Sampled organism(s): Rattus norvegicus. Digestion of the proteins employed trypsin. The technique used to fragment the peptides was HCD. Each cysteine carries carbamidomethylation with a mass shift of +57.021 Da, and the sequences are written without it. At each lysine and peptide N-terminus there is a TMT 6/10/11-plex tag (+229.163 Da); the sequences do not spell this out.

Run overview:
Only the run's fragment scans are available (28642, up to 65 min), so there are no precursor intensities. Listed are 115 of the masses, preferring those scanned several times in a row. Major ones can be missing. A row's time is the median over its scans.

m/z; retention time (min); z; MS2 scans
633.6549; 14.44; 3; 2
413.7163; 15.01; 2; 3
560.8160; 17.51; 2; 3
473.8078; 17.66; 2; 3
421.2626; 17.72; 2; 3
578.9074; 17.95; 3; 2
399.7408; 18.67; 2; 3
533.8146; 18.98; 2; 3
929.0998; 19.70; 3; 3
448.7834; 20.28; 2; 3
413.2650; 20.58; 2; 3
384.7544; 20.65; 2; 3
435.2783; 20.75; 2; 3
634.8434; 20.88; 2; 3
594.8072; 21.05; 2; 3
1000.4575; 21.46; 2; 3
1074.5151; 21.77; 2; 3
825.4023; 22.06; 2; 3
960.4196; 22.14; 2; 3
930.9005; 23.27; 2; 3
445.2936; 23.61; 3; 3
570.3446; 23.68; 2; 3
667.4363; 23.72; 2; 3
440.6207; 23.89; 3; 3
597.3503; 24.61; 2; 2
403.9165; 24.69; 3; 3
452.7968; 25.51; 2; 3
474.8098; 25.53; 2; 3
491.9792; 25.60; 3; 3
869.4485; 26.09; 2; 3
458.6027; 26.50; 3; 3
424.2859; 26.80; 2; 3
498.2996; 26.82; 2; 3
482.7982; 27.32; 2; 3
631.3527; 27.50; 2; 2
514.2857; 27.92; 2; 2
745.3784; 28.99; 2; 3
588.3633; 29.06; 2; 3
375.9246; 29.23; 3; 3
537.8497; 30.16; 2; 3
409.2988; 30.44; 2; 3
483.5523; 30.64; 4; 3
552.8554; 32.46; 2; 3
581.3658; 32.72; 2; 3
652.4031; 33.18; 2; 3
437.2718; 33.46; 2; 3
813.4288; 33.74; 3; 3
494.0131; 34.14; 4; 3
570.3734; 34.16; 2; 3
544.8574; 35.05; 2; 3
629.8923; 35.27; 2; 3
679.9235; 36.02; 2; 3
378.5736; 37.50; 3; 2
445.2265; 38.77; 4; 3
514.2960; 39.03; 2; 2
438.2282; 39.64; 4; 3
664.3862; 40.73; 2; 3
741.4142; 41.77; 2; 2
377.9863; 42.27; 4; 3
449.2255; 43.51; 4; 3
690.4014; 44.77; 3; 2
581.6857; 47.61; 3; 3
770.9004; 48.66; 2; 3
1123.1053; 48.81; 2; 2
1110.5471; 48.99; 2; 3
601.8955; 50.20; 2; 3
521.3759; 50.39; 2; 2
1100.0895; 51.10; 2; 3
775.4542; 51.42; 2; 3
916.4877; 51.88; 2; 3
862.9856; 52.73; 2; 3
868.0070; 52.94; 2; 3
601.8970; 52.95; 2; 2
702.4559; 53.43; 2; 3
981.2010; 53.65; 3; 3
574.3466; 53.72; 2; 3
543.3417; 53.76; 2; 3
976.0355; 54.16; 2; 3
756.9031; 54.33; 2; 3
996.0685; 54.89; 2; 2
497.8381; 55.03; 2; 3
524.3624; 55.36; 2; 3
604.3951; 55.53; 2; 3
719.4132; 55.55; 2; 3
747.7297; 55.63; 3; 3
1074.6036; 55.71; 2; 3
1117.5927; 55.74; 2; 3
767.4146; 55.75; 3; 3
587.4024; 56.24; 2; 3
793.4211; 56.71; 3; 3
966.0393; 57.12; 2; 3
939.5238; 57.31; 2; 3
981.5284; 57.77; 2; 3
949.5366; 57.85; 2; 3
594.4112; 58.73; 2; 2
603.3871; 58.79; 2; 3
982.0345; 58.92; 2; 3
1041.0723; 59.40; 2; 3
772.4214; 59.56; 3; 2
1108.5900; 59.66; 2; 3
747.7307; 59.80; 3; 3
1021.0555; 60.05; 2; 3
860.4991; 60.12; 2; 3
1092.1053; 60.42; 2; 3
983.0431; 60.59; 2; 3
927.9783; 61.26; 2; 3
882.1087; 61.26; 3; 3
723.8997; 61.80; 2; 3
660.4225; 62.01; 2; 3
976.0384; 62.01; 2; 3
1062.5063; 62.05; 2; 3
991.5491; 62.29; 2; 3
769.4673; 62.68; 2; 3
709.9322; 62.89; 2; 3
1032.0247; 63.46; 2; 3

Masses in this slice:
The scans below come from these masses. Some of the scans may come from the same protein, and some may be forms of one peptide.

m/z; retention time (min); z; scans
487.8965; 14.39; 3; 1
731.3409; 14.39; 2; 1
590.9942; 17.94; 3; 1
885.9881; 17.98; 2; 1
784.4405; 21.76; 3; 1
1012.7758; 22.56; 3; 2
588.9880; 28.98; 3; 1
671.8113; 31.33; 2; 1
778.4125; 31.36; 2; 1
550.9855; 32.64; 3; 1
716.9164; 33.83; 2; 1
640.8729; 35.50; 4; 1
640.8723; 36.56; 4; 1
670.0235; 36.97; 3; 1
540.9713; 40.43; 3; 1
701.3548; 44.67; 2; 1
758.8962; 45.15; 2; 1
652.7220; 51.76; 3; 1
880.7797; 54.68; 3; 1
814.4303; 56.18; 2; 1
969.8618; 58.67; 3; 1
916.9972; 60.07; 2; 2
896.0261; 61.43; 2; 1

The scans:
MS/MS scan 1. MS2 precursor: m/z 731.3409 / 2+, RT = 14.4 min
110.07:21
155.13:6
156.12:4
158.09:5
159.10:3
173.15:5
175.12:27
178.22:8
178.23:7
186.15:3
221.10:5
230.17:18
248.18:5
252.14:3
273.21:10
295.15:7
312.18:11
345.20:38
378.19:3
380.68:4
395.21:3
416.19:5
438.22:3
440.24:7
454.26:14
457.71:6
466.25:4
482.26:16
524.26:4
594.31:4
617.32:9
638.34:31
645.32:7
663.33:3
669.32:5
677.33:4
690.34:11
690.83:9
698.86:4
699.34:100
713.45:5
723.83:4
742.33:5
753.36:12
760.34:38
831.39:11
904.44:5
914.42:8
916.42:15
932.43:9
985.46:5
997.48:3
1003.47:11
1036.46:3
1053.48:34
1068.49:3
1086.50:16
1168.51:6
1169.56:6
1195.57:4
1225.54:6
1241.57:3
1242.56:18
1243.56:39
Proposed peptides: {"DHYDATAM(+15.99)HR": 0.99}
Peak labels: 175.12 is y1; 312.18 is y2; 345.20 is b1; 482.26 is b2; 645.32 is b3; 760.34 is b4; 831.39 is b5; 416.19 is b5++; 932.43 is b6; 1003.47 is b7; 158.09 is y1-NH3; 295.15 is y2-NH3; 395.21 is y3-CH4SO; 466.25 is y4-CH4SO; 638.34 is y6-CH4SO; 753.36 is y7-CH4SO; 916.42 is y8-CH4SO; 1053.48 is y9-CH4SO; 742.33 is b4-H2O; 914.42 is b6-H2O; 457.71 is b6-H2O++; 985.46 is b7-H2O; 1086.50 is b8-CH4SO; 454.26 is a2; 617.32 is a3; 904.44 is a6; 699.34 is precursor-CH4SO++; 110.07 is imm. H; 230.17 is intact tag

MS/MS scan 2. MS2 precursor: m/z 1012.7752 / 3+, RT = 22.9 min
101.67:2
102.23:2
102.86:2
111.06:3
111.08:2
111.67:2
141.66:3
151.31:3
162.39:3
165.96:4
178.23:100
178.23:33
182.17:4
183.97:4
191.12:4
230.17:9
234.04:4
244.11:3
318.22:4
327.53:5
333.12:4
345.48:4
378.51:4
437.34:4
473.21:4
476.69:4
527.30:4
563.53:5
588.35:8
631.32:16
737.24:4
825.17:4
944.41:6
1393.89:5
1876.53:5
Proposed peptides: unknown

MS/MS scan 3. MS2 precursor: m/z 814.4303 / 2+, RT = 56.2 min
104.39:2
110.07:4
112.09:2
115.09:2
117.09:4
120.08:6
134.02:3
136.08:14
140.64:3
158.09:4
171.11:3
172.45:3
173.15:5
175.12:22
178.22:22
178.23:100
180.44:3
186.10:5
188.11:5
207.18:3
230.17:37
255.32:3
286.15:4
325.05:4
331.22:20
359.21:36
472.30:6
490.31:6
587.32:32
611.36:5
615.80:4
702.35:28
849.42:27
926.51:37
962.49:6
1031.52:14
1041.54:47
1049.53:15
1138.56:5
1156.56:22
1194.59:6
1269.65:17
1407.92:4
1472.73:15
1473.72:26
Proposed peptides: {"ELN(+0.98)DFISYLQR": 0.99}
Peak labels: 175.12 is y1; 926.51 is y7; 1041.54 is y8; 1156.56 is y9; 1269.65 is y10; 359.21 is b1; 472.30 is b2; 587.32 is b3; 702.35 is b4; 849.42 is b5; 962.49 is b6; 1049.53 is b7; 158.09 is y1-NH3; 286.15 is y2-NH3; 1138.56 is y9-H2O; 1031.52 is b7-H2O; 1194.59 is b8-H2O; 331.22 is a1; 112.09 is imm. R-NH3; 120.08 is imm. F; 136.08 is imm. Y; 230.17 is intact tag

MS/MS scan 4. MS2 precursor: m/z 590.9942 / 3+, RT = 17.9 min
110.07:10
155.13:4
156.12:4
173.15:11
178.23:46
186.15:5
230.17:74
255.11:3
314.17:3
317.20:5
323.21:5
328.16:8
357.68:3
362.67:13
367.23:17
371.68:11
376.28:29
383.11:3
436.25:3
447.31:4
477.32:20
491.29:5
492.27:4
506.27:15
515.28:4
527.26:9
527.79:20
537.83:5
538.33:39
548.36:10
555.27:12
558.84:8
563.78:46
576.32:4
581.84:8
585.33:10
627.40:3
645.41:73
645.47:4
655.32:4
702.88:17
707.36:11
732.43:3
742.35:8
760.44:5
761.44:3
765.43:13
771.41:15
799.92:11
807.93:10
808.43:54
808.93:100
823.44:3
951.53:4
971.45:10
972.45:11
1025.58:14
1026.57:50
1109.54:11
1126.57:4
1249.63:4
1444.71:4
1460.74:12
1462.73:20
Proposed peptides: {"HCQSLRDPATK": 0.99}
Peak labels: 376.28 is y1; 477.32 is y2; 548.36 is y3; 645.41 is y4; 323.21 is y4++; 760.44 is y5; 558.84 is y8++; 702.88 is y10++; 367.23 is b1; 527.26 is b2; 655.32 is b3; 328.16 is b3++; 742.35 is b4; 371.68 is b4++; 506.27 is b6++; 1126.57 is b7; 563.78 is b7++; 627.40 is y4-H2O; 362.67 is b4-H2O++; 1109.54 is b7-NH3; 555.27 is b7-NH3++; 585.33 is precursor-NH3+++; 110.07 is imm. H; 230.17 is intact tag

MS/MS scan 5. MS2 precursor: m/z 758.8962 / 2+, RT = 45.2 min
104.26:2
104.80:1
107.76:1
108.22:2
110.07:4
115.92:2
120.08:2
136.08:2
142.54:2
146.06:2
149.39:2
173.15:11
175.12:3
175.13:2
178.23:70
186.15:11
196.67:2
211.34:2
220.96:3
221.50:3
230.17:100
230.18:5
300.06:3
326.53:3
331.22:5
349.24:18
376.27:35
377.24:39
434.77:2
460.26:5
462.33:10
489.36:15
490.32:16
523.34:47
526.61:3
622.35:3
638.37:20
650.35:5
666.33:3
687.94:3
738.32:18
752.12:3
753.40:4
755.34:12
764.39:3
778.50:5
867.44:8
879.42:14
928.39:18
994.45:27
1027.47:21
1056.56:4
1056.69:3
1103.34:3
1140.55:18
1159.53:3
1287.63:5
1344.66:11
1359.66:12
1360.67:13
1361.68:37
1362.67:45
Proposed peptides: {"FICNDDFK": 0.99}
Peak labels: 376.27 is y1; 523.34 is y2; 638.37 is y3; 753.40 is y4; 867.44 is y5; 1027.47 is y6; 1140.55 is y7; 377.24 is b1; 490.32 is b2; 650.35 is b3; 764.39 is b4; 879.42 is b5; 994.45 is b6; 349.24 is a1; 462.33 is a2; 622.35 is a3; 120.08 is imm. F; 230.17 is intact tag

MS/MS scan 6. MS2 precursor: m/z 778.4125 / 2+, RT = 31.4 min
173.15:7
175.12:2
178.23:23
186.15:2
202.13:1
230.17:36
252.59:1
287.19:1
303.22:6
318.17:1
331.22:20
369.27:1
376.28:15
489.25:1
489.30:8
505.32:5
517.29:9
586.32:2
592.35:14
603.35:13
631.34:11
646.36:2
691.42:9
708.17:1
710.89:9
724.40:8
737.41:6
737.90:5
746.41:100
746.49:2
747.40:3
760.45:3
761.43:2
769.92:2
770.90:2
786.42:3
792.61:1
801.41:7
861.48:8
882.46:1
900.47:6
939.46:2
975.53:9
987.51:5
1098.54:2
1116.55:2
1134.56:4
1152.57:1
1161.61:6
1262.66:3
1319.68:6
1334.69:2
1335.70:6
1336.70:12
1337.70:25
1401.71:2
Proposed peptides: {"TWNM(+15.99)SVSEK": 0.99}
Peak labels: 376.28 is y1; 505.32 is y2; 592.35 is y3; 691.42 is y4; 331.22 is b1; 517.29 is b2; 631.34 is b3; 761.43 is y5-NH3; 861.48 is y6-CH4SO; 975.53 is y7-CH4SO; 1161.61 is y8-CH4SO; 801.41 is b5-CH4SO; 900.47 is b6-CH4SO; 987.51 is b7-CH4SO; 1116.55 is b8-CH4SO; 303.22 is a1; 489.30 is a2; 603.35 is a3; 746.41 is precursor-CH4SO++; 230.17 is intact tag

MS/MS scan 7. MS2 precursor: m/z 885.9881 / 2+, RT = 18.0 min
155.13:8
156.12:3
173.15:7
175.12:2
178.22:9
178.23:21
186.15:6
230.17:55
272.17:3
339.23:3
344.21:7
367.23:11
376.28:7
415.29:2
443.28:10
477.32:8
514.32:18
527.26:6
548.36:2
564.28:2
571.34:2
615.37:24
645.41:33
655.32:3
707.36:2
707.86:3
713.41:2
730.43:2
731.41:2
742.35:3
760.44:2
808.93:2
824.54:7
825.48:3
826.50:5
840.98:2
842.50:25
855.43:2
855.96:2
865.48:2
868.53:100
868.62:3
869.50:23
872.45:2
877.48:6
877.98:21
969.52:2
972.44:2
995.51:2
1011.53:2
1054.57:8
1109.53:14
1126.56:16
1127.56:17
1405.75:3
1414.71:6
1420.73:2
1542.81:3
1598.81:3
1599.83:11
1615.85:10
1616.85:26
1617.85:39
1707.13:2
Same neutral mass as scan 4, at another charge and at about the same time. The peaks in common include scan 4's b3, b4, b7, y1, y2, y3, y4 and y5.
Proposed peptides: {"HCQSLRDPATK": 0.99}
Peak labels: 376.28 is y1; 477.32 is y2; 548.36 is y3; 645.41 is y4; 760.44 is y5; 367.23 is b1; 527.26 is b2; 655.32 is b3; 742.35 is b4; 855.43 is b5; 1011.53 is b6; 1126.56 is b7; 1109.53 is b7-NH3; 339.23 is a1; 877.48 is precursor-NH3++; 230.17 is intact tag; 1127.56 is b7 isotope

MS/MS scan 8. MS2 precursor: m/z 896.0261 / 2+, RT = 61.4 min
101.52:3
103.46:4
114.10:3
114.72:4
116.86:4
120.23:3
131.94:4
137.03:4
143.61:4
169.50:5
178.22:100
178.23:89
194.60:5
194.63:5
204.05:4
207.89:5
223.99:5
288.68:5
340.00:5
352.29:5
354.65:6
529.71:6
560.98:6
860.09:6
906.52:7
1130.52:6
Proposed peptides: none found

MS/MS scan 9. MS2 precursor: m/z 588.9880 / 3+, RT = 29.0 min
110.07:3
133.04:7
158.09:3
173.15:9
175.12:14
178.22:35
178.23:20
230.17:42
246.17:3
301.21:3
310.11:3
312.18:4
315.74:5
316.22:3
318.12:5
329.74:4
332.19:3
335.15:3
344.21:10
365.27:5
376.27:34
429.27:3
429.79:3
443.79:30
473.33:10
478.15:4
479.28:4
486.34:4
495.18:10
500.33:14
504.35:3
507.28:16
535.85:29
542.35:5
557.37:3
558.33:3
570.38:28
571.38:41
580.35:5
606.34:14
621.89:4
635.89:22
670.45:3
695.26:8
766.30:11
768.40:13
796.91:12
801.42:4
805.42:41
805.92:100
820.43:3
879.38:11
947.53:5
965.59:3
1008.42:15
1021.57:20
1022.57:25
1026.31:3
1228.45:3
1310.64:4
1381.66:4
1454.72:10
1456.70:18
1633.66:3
Proposed peptides: {"AKVELAAECCR": 0.99}
Peak labels: 175.12 is y1; 335.15 is y2; 495.18 is y3; 695.26 is y5; 766.30 is y6; 879.38 is y7; 1008.42 is y8; 301.21 is b1; 329.74 is b2++; 443.79 is b4++; 500.33 is b5++; 535.85 is b6++; 635.89 is b8++; 158.09 is y1-NH3; 318.12 is y2-NH3; 478.15 is y3-NH3; 133.04 is imm. C(cam); 230.17 is intact tag

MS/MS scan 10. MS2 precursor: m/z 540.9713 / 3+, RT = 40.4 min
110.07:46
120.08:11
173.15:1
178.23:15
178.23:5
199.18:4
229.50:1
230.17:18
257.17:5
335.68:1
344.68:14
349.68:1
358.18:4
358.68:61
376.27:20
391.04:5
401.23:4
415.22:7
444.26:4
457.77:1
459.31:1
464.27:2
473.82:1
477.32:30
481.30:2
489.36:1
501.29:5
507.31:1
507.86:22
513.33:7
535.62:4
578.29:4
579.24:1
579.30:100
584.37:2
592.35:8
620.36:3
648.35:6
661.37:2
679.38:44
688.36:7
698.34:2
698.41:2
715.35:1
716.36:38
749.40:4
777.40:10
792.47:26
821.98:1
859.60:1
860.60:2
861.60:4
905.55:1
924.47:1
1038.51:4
Proposed peptides: {"SFDHLISDTK": 0.99}
Peak labels: 376.27 is y1; 477.32 is y2; 592.35 is y3; 679.38 is y4; 792.47 is y5; 905.55 is y6; 464.27 is b2; 579.30 is b3; 716.36 is b4; 358.68 is b4++; 415.22 is b5++; 459.31 is y2-H2O; 661.37 is y4-H2O; 698.34 is b4-H2O; 349.68 is b4-H2O++; 688.36 is a4; 110.07 is imm. H; 120.08 is imm. F; 230.17 is intact tag

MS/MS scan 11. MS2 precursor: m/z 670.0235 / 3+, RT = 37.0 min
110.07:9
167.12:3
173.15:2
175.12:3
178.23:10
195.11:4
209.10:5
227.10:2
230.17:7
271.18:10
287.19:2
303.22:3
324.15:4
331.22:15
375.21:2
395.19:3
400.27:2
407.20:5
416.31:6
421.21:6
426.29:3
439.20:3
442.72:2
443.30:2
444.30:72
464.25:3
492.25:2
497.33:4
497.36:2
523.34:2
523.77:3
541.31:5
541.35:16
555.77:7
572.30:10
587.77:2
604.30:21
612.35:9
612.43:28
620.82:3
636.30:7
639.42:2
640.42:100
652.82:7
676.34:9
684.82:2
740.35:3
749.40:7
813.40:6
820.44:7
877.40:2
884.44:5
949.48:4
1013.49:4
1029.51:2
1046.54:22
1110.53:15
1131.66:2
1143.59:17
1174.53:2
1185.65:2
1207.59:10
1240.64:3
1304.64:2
Proposed peptides: {"TLPVPPPEAHASM(+15.99)M(+15.99)LR": 0.99}
Peak labels: 175.12 is y1; 740.35 is y6; 877.40 is y7; 439.20 is y7++; 1174.53 is y10; 587.77 is y10++; 636.30 is y11++; 684.82 is y12++; 331.22 is b1; 444.30 is b2; 541.35 is b3; 640.42 is b4; 1131.66 is b9; 676.34 is y6-CH4SO; 813.40 is y7-CH4SO; 407.20 is y7-CH4SO++; 884.44 is y8-CH4SO; 1013.49 is y9-CH4SO; 1110.53 is y10-CH4SO; 555.77 is y10-CH4SO++; 1207.59 is y11-CH4SO; 604.30 is y11-CH4SO++; 1304.64 is y12-CH4SO; 652.82 is y12-CH4SO++; 426.29 is b2-H2O; 523.34 is b3-H2O; 303.22 is a1; 416.31 is a2; 612.43 is a4; 167.12 is internal-PP-CO; 195.11 is internal-PP; 209.10 is internal-AH; 227.10 is internal-PE; 324.15 is internal-PPE; 395.19 is internal-PPEA; 421.21 is internal-PPPE; 110.07 is imm. H; 230.17 is intact tag

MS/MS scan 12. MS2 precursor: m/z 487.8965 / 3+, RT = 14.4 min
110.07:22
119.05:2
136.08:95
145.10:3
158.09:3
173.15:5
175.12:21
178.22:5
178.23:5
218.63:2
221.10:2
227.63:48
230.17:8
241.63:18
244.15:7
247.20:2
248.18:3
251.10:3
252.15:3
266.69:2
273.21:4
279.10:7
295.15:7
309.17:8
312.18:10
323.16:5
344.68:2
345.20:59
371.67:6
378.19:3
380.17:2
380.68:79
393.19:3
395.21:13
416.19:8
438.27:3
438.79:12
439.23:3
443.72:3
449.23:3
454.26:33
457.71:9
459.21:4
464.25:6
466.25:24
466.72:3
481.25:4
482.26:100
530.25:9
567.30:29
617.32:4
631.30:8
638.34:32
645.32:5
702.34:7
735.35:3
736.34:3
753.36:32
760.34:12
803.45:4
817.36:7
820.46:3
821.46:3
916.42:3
The same neutral mass as scan 1, at another charge and at about the same time. Recurring here: scan 1's b1, b2, b3, b4, b5++, y1 and y2.
Proposed peptides: {"DHYDATAM(+15.99)HR": 0.99}
Peak labels: 175.12 is y1; 312.18 is y2; 459.21 is y3; 530.25 is y4; 631.30 is y5; 702.34 is y6; 817.36 is y7; 345.20 is b1; 482.26 is b2; 241.63 is b2++; 645.32 is b3; 323.16 is b3++; 760.34 is b4; 380.68 is b4++; 416.19 is b5++; 466.72 is b6++; 158.09 is y1-NH3; 295.15 is y2-NH3; 395.21 is y3-CH4SO; 466.25 is y4-CH4SO; 567.30 is y5-CH4SO; 638.34 is y6-CH4SO; 753.36 is y7-CH4SO; 916.42 is y8-CH4SO; 464.25 is b2-H2O; 371.67 is b4-H2O++; 457.71 is b6-H2O++; 454.26 is a2; 617.32 is a3; 251.10 is internal-YD-CO; 279.10 is internal-YD; 110.07 is imm. H; 136.08 is imm. Y; 230.17 is intact tag

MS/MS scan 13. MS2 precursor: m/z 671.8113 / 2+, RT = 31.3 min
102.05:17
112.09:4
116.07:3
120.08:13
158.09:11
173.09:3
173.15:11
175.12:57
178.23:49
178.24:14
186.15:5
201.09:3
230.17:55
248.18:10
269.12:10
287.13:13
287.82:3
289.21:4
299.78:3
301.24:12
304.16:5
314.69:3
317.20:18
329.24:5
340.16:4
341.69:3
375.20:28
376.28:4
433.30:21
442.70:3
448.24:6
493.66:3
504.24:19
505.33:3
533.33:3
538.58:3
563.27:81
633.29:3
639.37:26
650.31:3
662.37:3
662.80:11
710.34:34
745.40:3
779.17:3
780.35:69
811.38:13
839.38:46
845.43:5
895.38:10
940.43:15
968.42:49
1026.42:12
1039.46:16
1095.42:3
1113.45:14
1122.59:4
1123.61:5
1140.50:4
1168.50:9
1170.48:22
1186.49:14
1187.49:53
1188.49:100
Proposed peptides: {"SMDFEEAER": 0.99}
Peak labels: 175.12 is y1; 304.16 is y2; 375.20 is y3; 504.24 is y4; 633.29 is y5; 780.35 is y6; 895.38 is y7; 1026.42 is y8; 317.20 is b1; 448.24 is b2; 563.27 is b3; 710.34 is b4; 839.38 is b5; 968.42 is b6; 1039.46 is b7; 1168.50 is b8; 158.09 is y1-NH3; 287.13 is y2-NH3; 289.21 is a1; 811.38 is a5; 940.43 is a6; 662.80 is precursor-H2O++; 173.09 is internal-EA-CO; 201.09 is internal-EA; 102.05 is imm. E; 112.09 is imm. R-NH3; 120.08 is imm. F; 230.17 is intact tag

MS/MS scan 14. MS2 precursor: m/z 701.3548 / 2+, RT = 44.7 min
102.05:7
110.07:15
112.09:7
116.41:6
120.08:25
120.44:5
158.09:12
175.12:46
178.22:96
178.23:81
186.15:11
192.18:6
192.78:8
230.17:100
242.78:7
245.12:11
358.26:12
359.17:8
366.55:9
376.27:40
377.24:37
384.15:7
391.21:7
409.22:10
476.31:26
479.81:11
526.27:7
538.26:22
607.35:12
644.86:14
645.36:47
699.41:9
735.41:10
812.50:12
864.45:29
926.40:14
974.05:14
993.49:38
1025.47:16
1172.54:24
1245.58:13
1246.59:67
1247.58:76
Proposed peptides: {"FVMQEEFSR": 0.99}
Peak labels: 175.12 is y1; 409.22 is y3; 538.26 is y4; 926.40 is y7; 1025.47 is y8; 377.24 is b1; 476.31 is b2; 607.35 is b3; 735.41 is b4; 864.45 is b5; 993.49 is b6; 158.09 is y1-NH3; 245.12 is y2-NH3; 391.21 is y3-H2O; 359.17 is internal-VMQ; 102.05 is imm. E; 112.09 is imm. R-NH3; 120.08 is imm. F; 230.17 is intact tag

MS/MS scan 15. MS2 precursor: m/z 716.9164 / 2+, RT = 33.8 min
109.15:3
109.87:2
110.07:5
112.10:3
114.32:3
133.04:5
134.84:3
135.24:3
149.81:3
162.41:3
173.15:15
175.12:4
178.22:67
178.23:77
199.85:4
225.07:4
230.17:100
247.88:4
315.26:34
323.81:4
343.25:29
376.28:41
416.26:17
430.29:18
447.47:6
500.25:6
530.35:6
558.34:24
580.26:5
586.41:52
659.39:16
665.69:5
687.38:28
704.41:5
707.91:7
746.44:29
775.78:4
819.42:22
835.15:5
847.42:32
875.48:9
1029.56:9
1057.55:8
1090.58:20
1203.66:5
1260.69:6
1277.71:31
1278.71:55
Proposed peptides: {"LSQECPIK": 0.99}
Peak labels: 376.28 is y1; 586.41 is y3; 746.44 is y4; 875.48 is y5; 1090.58 is y7; 343.25 is b1; 430.29 is b2; 558.34 is b3; 687.38 is b4; 847.42 is b5; 1057.55 is b7; 315.26 is a1; 530.35 is a3; 659.39 is a4; 819.42 is a5; 1029.56 is a7; 707.91 is precursor-H2O++; 133.04 is imm. C(cam); 230.17 is intact tag

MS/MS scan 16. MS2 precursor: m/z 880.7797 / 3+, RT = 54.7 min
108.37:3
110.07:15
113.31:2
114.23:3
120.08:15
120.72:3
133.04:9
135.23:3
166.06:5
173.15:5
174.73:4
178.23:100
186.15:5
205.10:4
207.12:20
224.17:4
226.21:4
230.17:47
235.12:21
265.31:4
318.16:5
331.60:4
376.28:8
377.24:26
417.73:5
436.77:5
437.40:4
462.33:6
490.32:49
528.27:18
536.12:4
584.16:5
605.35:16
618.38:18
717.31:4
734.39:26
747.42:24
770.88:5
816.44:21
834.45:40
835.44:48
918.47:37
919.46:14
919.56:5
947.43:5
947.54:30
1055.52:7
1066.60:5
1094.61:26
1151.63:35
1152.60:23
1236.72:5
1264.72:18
Proposed peptides: {"FIQESIFGLCPHM(+15.99)TEDNK": 0.99}
Peak labels: 376.28 is y1; 605.35 is y3; 734.39 is y4; 835.44 is y5; 377.24 is b1; 490.32 is b2; 618.38 is b3; 747.42 is b4; 834.45 is b5; 947.54 is b6; 1094.61 is b7; 1151.63 is b8; 1264.72 is b9; 918.47 is y6-CH4SO; 816.44 is b5-H2O; 462.33 is a2; 1236.72 is a9; 205.10 is internal-FG; 207.12 is internal-PH-CO; 235.12 is internal-PH; 110.07 is imm. H; 120.08 is imm. F; 133.04 is imm. C(cam); 230.17 is intact tag

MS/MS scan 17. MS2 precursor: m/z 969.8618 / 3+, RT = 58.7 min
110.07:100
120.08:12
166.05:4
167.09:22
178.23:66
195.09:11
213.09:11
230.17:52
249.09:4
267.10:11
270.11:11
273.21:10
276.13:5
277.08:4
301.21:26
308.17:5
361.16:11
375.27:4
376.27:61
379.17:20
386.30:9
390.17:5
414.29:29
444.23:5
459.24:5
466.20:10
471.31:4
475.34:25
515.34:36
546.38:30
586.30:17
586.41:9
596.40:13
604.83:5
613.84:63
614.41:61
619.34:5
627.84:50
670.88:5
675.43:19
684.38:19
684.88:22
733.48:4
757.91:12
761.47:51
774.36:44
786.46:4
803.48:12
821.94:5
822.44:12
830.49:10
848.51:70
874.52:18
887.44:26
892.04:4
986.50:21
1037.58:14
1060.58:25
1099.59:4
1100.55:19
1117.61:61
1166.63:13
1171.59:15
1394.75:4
Proposed peptides: {"AITVFSPDGHLFQVEYAQEAVK": 0.99}
Peak labels: 376.27 is y1; 475.34 is y2; 546.38 is y3; 675.43 is y4; 803.48 is y5; 874.52 is y6; 1037.58 is y7; 1166.63 is y8; 301.21 is b1; 414.29 is b2; 515.34 is b3; 614.41 is b4; 761.47 is b5; 848.51 is b6; 1060.58 is b8; 1117.61 is b9; 627.84 is b10++; 684.38 is b11++; 757.91 is b12++; 821.94 is b13++; 786.46 is y5-NH3; 596.40 is b4-H2O; 830.49 is b6-H2O; 273.21 is a1; 386.30 is a2; 586.41 is a4; 733.48 is a5; 167.09 is internal-GH-CO; 195.09 is internal-GH; 213.09 is internal-PD; 270.11 is internal-PDG; 276.13 is internal-FQ; 308.17 is internal-GHL; 110.07 is imm. H; 120.08 is imm. F; 230.17 is intact tag; 684.88 is b11++ isotope
Probably mixed in: NNSNDIVNAIM(+15.99)ELTM(+15.99)/2 at m/z 970.47, with 166.05 is y1; 267.10 is y2; 774.36 is b5; 887.44 is b6; 986.50 is b7; 1100.55 is b8; 1171.59 is b9

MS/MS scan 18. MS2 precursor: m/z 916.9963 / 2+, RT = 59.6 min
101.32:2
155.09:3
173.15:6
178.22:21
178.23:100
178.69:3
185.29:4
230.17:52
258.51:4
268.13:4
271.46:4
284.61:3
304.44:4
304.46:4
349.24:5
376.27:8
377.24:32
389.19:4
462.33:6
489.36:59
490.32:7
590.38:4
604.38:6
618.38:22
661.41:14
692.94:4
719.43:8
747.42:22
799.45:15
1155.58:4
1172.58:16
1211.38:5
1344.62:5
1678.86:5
Proposed peptides: {"FLQEYFDGN(+0.98)LK": 0.99}
Peak labels: 376.27 is y1; 489.36 is y2; 604.38 is y3; 661.41 is y4; 377.24 is b1; 490.32 is b2; 618.38 is b3; 747.42 is b4; 1172.58 is b7; 1344.62 is b9; 349.24 is a1; 462.33 is a2; 590.38 is a3; 719.43 is a4; 230.17 is intact tag

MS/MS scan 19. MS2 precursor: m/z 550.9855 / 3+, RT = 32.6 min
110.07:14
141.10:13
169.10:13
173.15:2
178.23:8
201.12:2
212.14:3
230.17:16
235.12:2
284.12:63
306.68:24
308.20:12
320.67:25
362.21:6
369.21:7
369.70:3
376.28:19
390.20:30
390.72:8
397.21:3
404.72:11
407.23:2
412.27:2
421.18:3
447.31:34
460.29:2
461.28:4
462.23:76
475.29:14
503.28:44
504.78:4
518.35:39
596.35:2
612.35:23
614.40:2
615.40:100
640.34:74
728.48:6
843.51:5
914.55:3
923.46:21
Proposed peptides: {"CIHPADIPAAK": 0.99}
Peak labels: 376.28 is y1; 447.31 is y2; 518.35 is y3; 615.40 is y4; 308.20 is y4++; 728.48 is y5; 843.51 is y6; 914.55 is y7; 390.20 is b1; 503.28 is b2; 640.34 is b3; 320.67 is b3++; 404.72 is b5++; 923.46 is b6; 462.23 is b6++; 362.21 is a1; 475.29 is a2; 612.35 is a3; 141.10 is internal-PA-CO; 169.10 is internal-PA; 235.12 is internal-HP; 284.12 is internal-PAD; 397.21 is internal-PADI; 421.18 is internal-HPAD; 110.07 is imm. H; 230.17 is intact tag

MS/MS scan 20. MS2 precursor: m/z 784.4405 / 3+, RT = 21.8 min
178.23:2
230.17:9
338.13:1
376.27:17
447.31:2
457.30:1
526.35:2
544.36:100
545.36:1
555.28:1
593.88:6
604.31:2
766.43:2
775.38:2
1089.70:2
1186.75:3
Proposed peptides: {"SATDGNTSTTPPTSAKK": 0.90}
Peak labels: 376.27 is y1; 1089.70 is y6; 545.36 is y6++; 1186.75 is y7; 593.88 is y7++; 604.31 is b4; 775.38 is b6; 230.17 is intact tag

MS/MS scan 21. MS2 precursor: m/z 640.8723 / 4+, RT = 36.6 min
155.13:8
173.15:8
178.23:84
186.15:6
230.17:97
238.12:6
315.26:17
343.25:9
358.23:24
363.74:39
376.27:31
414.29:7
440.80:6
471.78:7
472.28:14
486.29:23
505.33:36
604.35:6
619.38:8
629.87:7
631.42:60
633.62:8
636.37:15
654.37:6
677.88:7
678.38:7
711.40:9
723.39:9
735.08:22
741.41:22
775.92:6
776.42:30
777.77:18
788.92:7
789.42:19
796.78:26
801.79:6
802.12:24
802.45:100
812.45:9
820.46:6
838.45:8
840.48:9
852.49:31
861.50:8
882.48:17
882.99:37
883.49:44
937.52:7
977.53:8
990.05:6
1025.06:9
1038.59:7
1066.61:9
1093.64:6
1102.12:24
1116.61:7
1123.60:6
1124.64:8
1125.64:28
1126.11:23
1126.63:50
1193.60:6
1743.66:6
Proposed peptides: {"QAGPASVPLRTEDEFKK": 0.99}
Peak labels: 376.27 is y1; 440.80 is y3++; 505.33 is y4++; 677.88 is y7++; 636.37 is y12+++; 1066.61 is y15++; 711.40 is y15+++; 1102.12 is y16++; 735.08 is y16+++; 358.23 is b1; 486.29 is b3; 654.37 is b5; 741.41 is b6; 840.48 is b7; 937.52 is b8; 776.42 is b13++; 852.49 is y10-NH3++; 723.39 is b6-H2O; 230.17 is intact tag; 678.38 is y7++ isotope

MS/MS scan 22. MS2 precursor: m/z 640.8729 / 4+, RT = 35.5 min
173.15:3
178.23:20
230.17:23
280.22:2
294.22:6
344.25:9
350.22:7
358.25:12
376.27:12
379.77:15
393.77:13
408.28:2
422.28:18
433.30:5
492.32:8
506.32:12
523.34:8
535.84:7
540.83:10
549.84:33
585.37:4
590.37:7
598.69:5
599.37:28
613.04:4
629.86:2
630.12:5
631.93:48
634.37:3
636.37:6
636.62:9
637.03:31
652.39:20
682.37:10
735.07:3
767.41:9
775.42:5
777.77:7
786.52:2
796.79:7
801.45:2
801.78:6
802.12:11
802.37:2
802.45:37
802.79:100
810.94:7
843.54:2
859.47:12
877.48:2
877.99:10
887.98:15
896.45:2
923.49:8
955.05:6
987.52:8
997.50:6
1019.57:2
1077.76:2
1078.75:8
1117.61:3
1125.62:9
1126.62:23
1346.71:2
Proposed peptides: {"KQAGPASVPLRTEDEFK": 0.99}
Peak labels: 376.27 is y1; 523.34 is y2; 652.39 is y3; 767.41 is y4; 896.45 is y5; 997.50 is y6; 682.37 is y9++; 775.42 is y11++; 810.94 is y12++; 859.47 is y13++; 887.98 is y14++; 923.49 is y15++; 987.52 is y16++; 294.22 is b1++; 358.25 is b2++; 786.52 is b3; 393.77 is b3++; 843.54 is b4; 422.28 is b4++; 506.32 is b6++; 549.84 is b7++; 599.37 is b8++; 598.69 is b13+++; 955.05 is b14++; 637.03 is b14+++; 1019.57 is b15++; 634.37 is y3-H2O; 1346.71 is y9-NH3; 540.83 is b7-H2O++; 590.37 is b8-H2O++; 636.37 is precursor-H2O++++; 636.62 is precursor-NH3++++; 230.17 is intact tag

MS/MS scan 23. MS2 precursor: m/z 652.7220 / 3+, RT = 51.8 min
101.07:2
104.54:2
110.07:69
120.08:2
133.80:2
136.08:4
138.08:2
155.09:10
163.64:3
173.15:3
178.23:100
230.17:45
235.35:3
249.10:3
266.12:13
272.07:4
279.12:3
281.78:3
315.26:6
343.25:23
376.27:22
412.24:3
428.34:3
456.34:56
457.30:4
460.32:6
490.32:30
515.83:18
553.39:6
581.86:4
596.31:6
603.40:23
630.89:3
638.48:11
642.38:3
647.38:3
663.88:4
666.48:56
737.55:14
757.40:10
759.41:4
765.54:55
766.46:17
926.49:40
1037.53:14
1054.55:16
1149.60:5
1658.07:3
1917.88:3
Proposed peptides: {"LLPLVHQCYLNK": 0.99}
Peak labels: 376.27 is y1; 490.32 is y2; 603.40 is y3; 766.46 is y4; 926.49 is y5; 1054.55 is y6; 596.31 is y7++; 343.25 is b1; 456.34 is b2; 553.39 is b3; 666.48 is b4; 765.54 is b5; 515.83 is b7++; 1037.53 is y6-NH3; 315.26 is a1; 428.34 is a2; 638.48 is a4; 737.55 is a5; 266.12 is internal-HQ; 101.07 is imm. Q; 110.07 is imm. H; 136.08 is imm. Y; 230.17 is intact tag

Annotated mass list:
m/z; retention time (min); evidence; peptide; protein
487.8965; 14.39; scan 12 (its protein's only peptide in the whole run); DHYDATAM(+15.99)HR; Psmd10 (rests on one peptide)
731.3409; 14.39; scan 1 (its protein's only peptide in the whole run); DHYDATAM(+15.99)HR; Psmd10 (rests on one peptide)
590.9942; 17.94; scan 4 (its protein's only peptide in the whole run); HCQSLRDPATK; Katnal1 (rests on one peptide)
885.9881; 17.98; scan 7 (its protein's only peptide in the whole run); HCQSLRDPATK; Katnal1 (rests on one peptide)
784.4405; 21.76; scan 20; SATDGNTSTTPPTSAKK; Cul4b
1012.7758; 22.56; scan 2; unknown; -
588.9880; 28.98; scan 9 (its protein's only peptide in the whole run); AKVELAAECCR; Arhgef1 (rests on one peptide)
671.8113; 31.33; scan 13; SMDFEEAER; Txnl1
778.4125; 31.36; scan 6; TWNM(+15.99)SVSEK; Thnsl1
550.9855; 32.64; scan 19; CIHPADIPAAK; Thnsl1
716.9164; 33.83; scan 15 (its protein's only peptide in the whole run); LSQECPIK; Bzw2 (rests on one peptide)
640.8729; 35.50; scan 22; KQAGPASVPLRTEDEFK; Pdia3
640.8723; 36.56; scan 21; QAGPASVPLRTEDEFKK; Pdia3
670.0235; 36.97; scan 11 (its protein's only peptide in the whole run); TLPVPPPEAHASM(+15.99)M(+15.99)LR; Gstt2 (rests on one peptide)
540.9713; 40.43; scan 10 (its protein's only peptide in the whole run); SFDHLISDTK; Nf1 (rests on one peptide)
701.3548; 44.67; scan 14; FVMQEEFSR; Pdia3
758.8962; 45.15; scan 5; FICNDDFK; Cul4b
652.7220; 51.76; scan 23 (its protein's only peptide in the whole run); LLPLVHQCYLNK; Glrx2 (rests on one peptide)
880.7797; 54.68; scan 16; FIQESIFGLCPHM(+15.99)TEDNK; Pdia3
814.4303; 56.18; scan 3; ELN(+0.98)DFISYLQR; Pdia3
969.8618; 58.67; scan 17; AITVFSPDGHLFQVEYAQEAVK; Psma7
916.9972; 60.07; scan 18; FLQEYFDGN(+0.98)LK; Pdia3
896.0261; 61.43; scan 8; unknown; -

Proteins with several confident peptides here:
- Scans 3, 14, 16, 18, 21 and 22: 6 peptides of Protein disulfide-isomerase A3 (Pdia3, P11598). These scans cover residues 130-147, 235-252, 336-344, 352-362 and 472-482 of its 505 residues.
- Scans 5 and 20: 2 peptides of Cullin-4B (Cul4b, A6JMK5). These scans cover residues 97-113 and 866-873 of its 971 residues.
- Scans 6 and 19: 2 peptides of Threonine synthase-like 1 (Thnsl1, E9PTK4). These scans cover residues 94-102 and 299-309 of its 745 residues.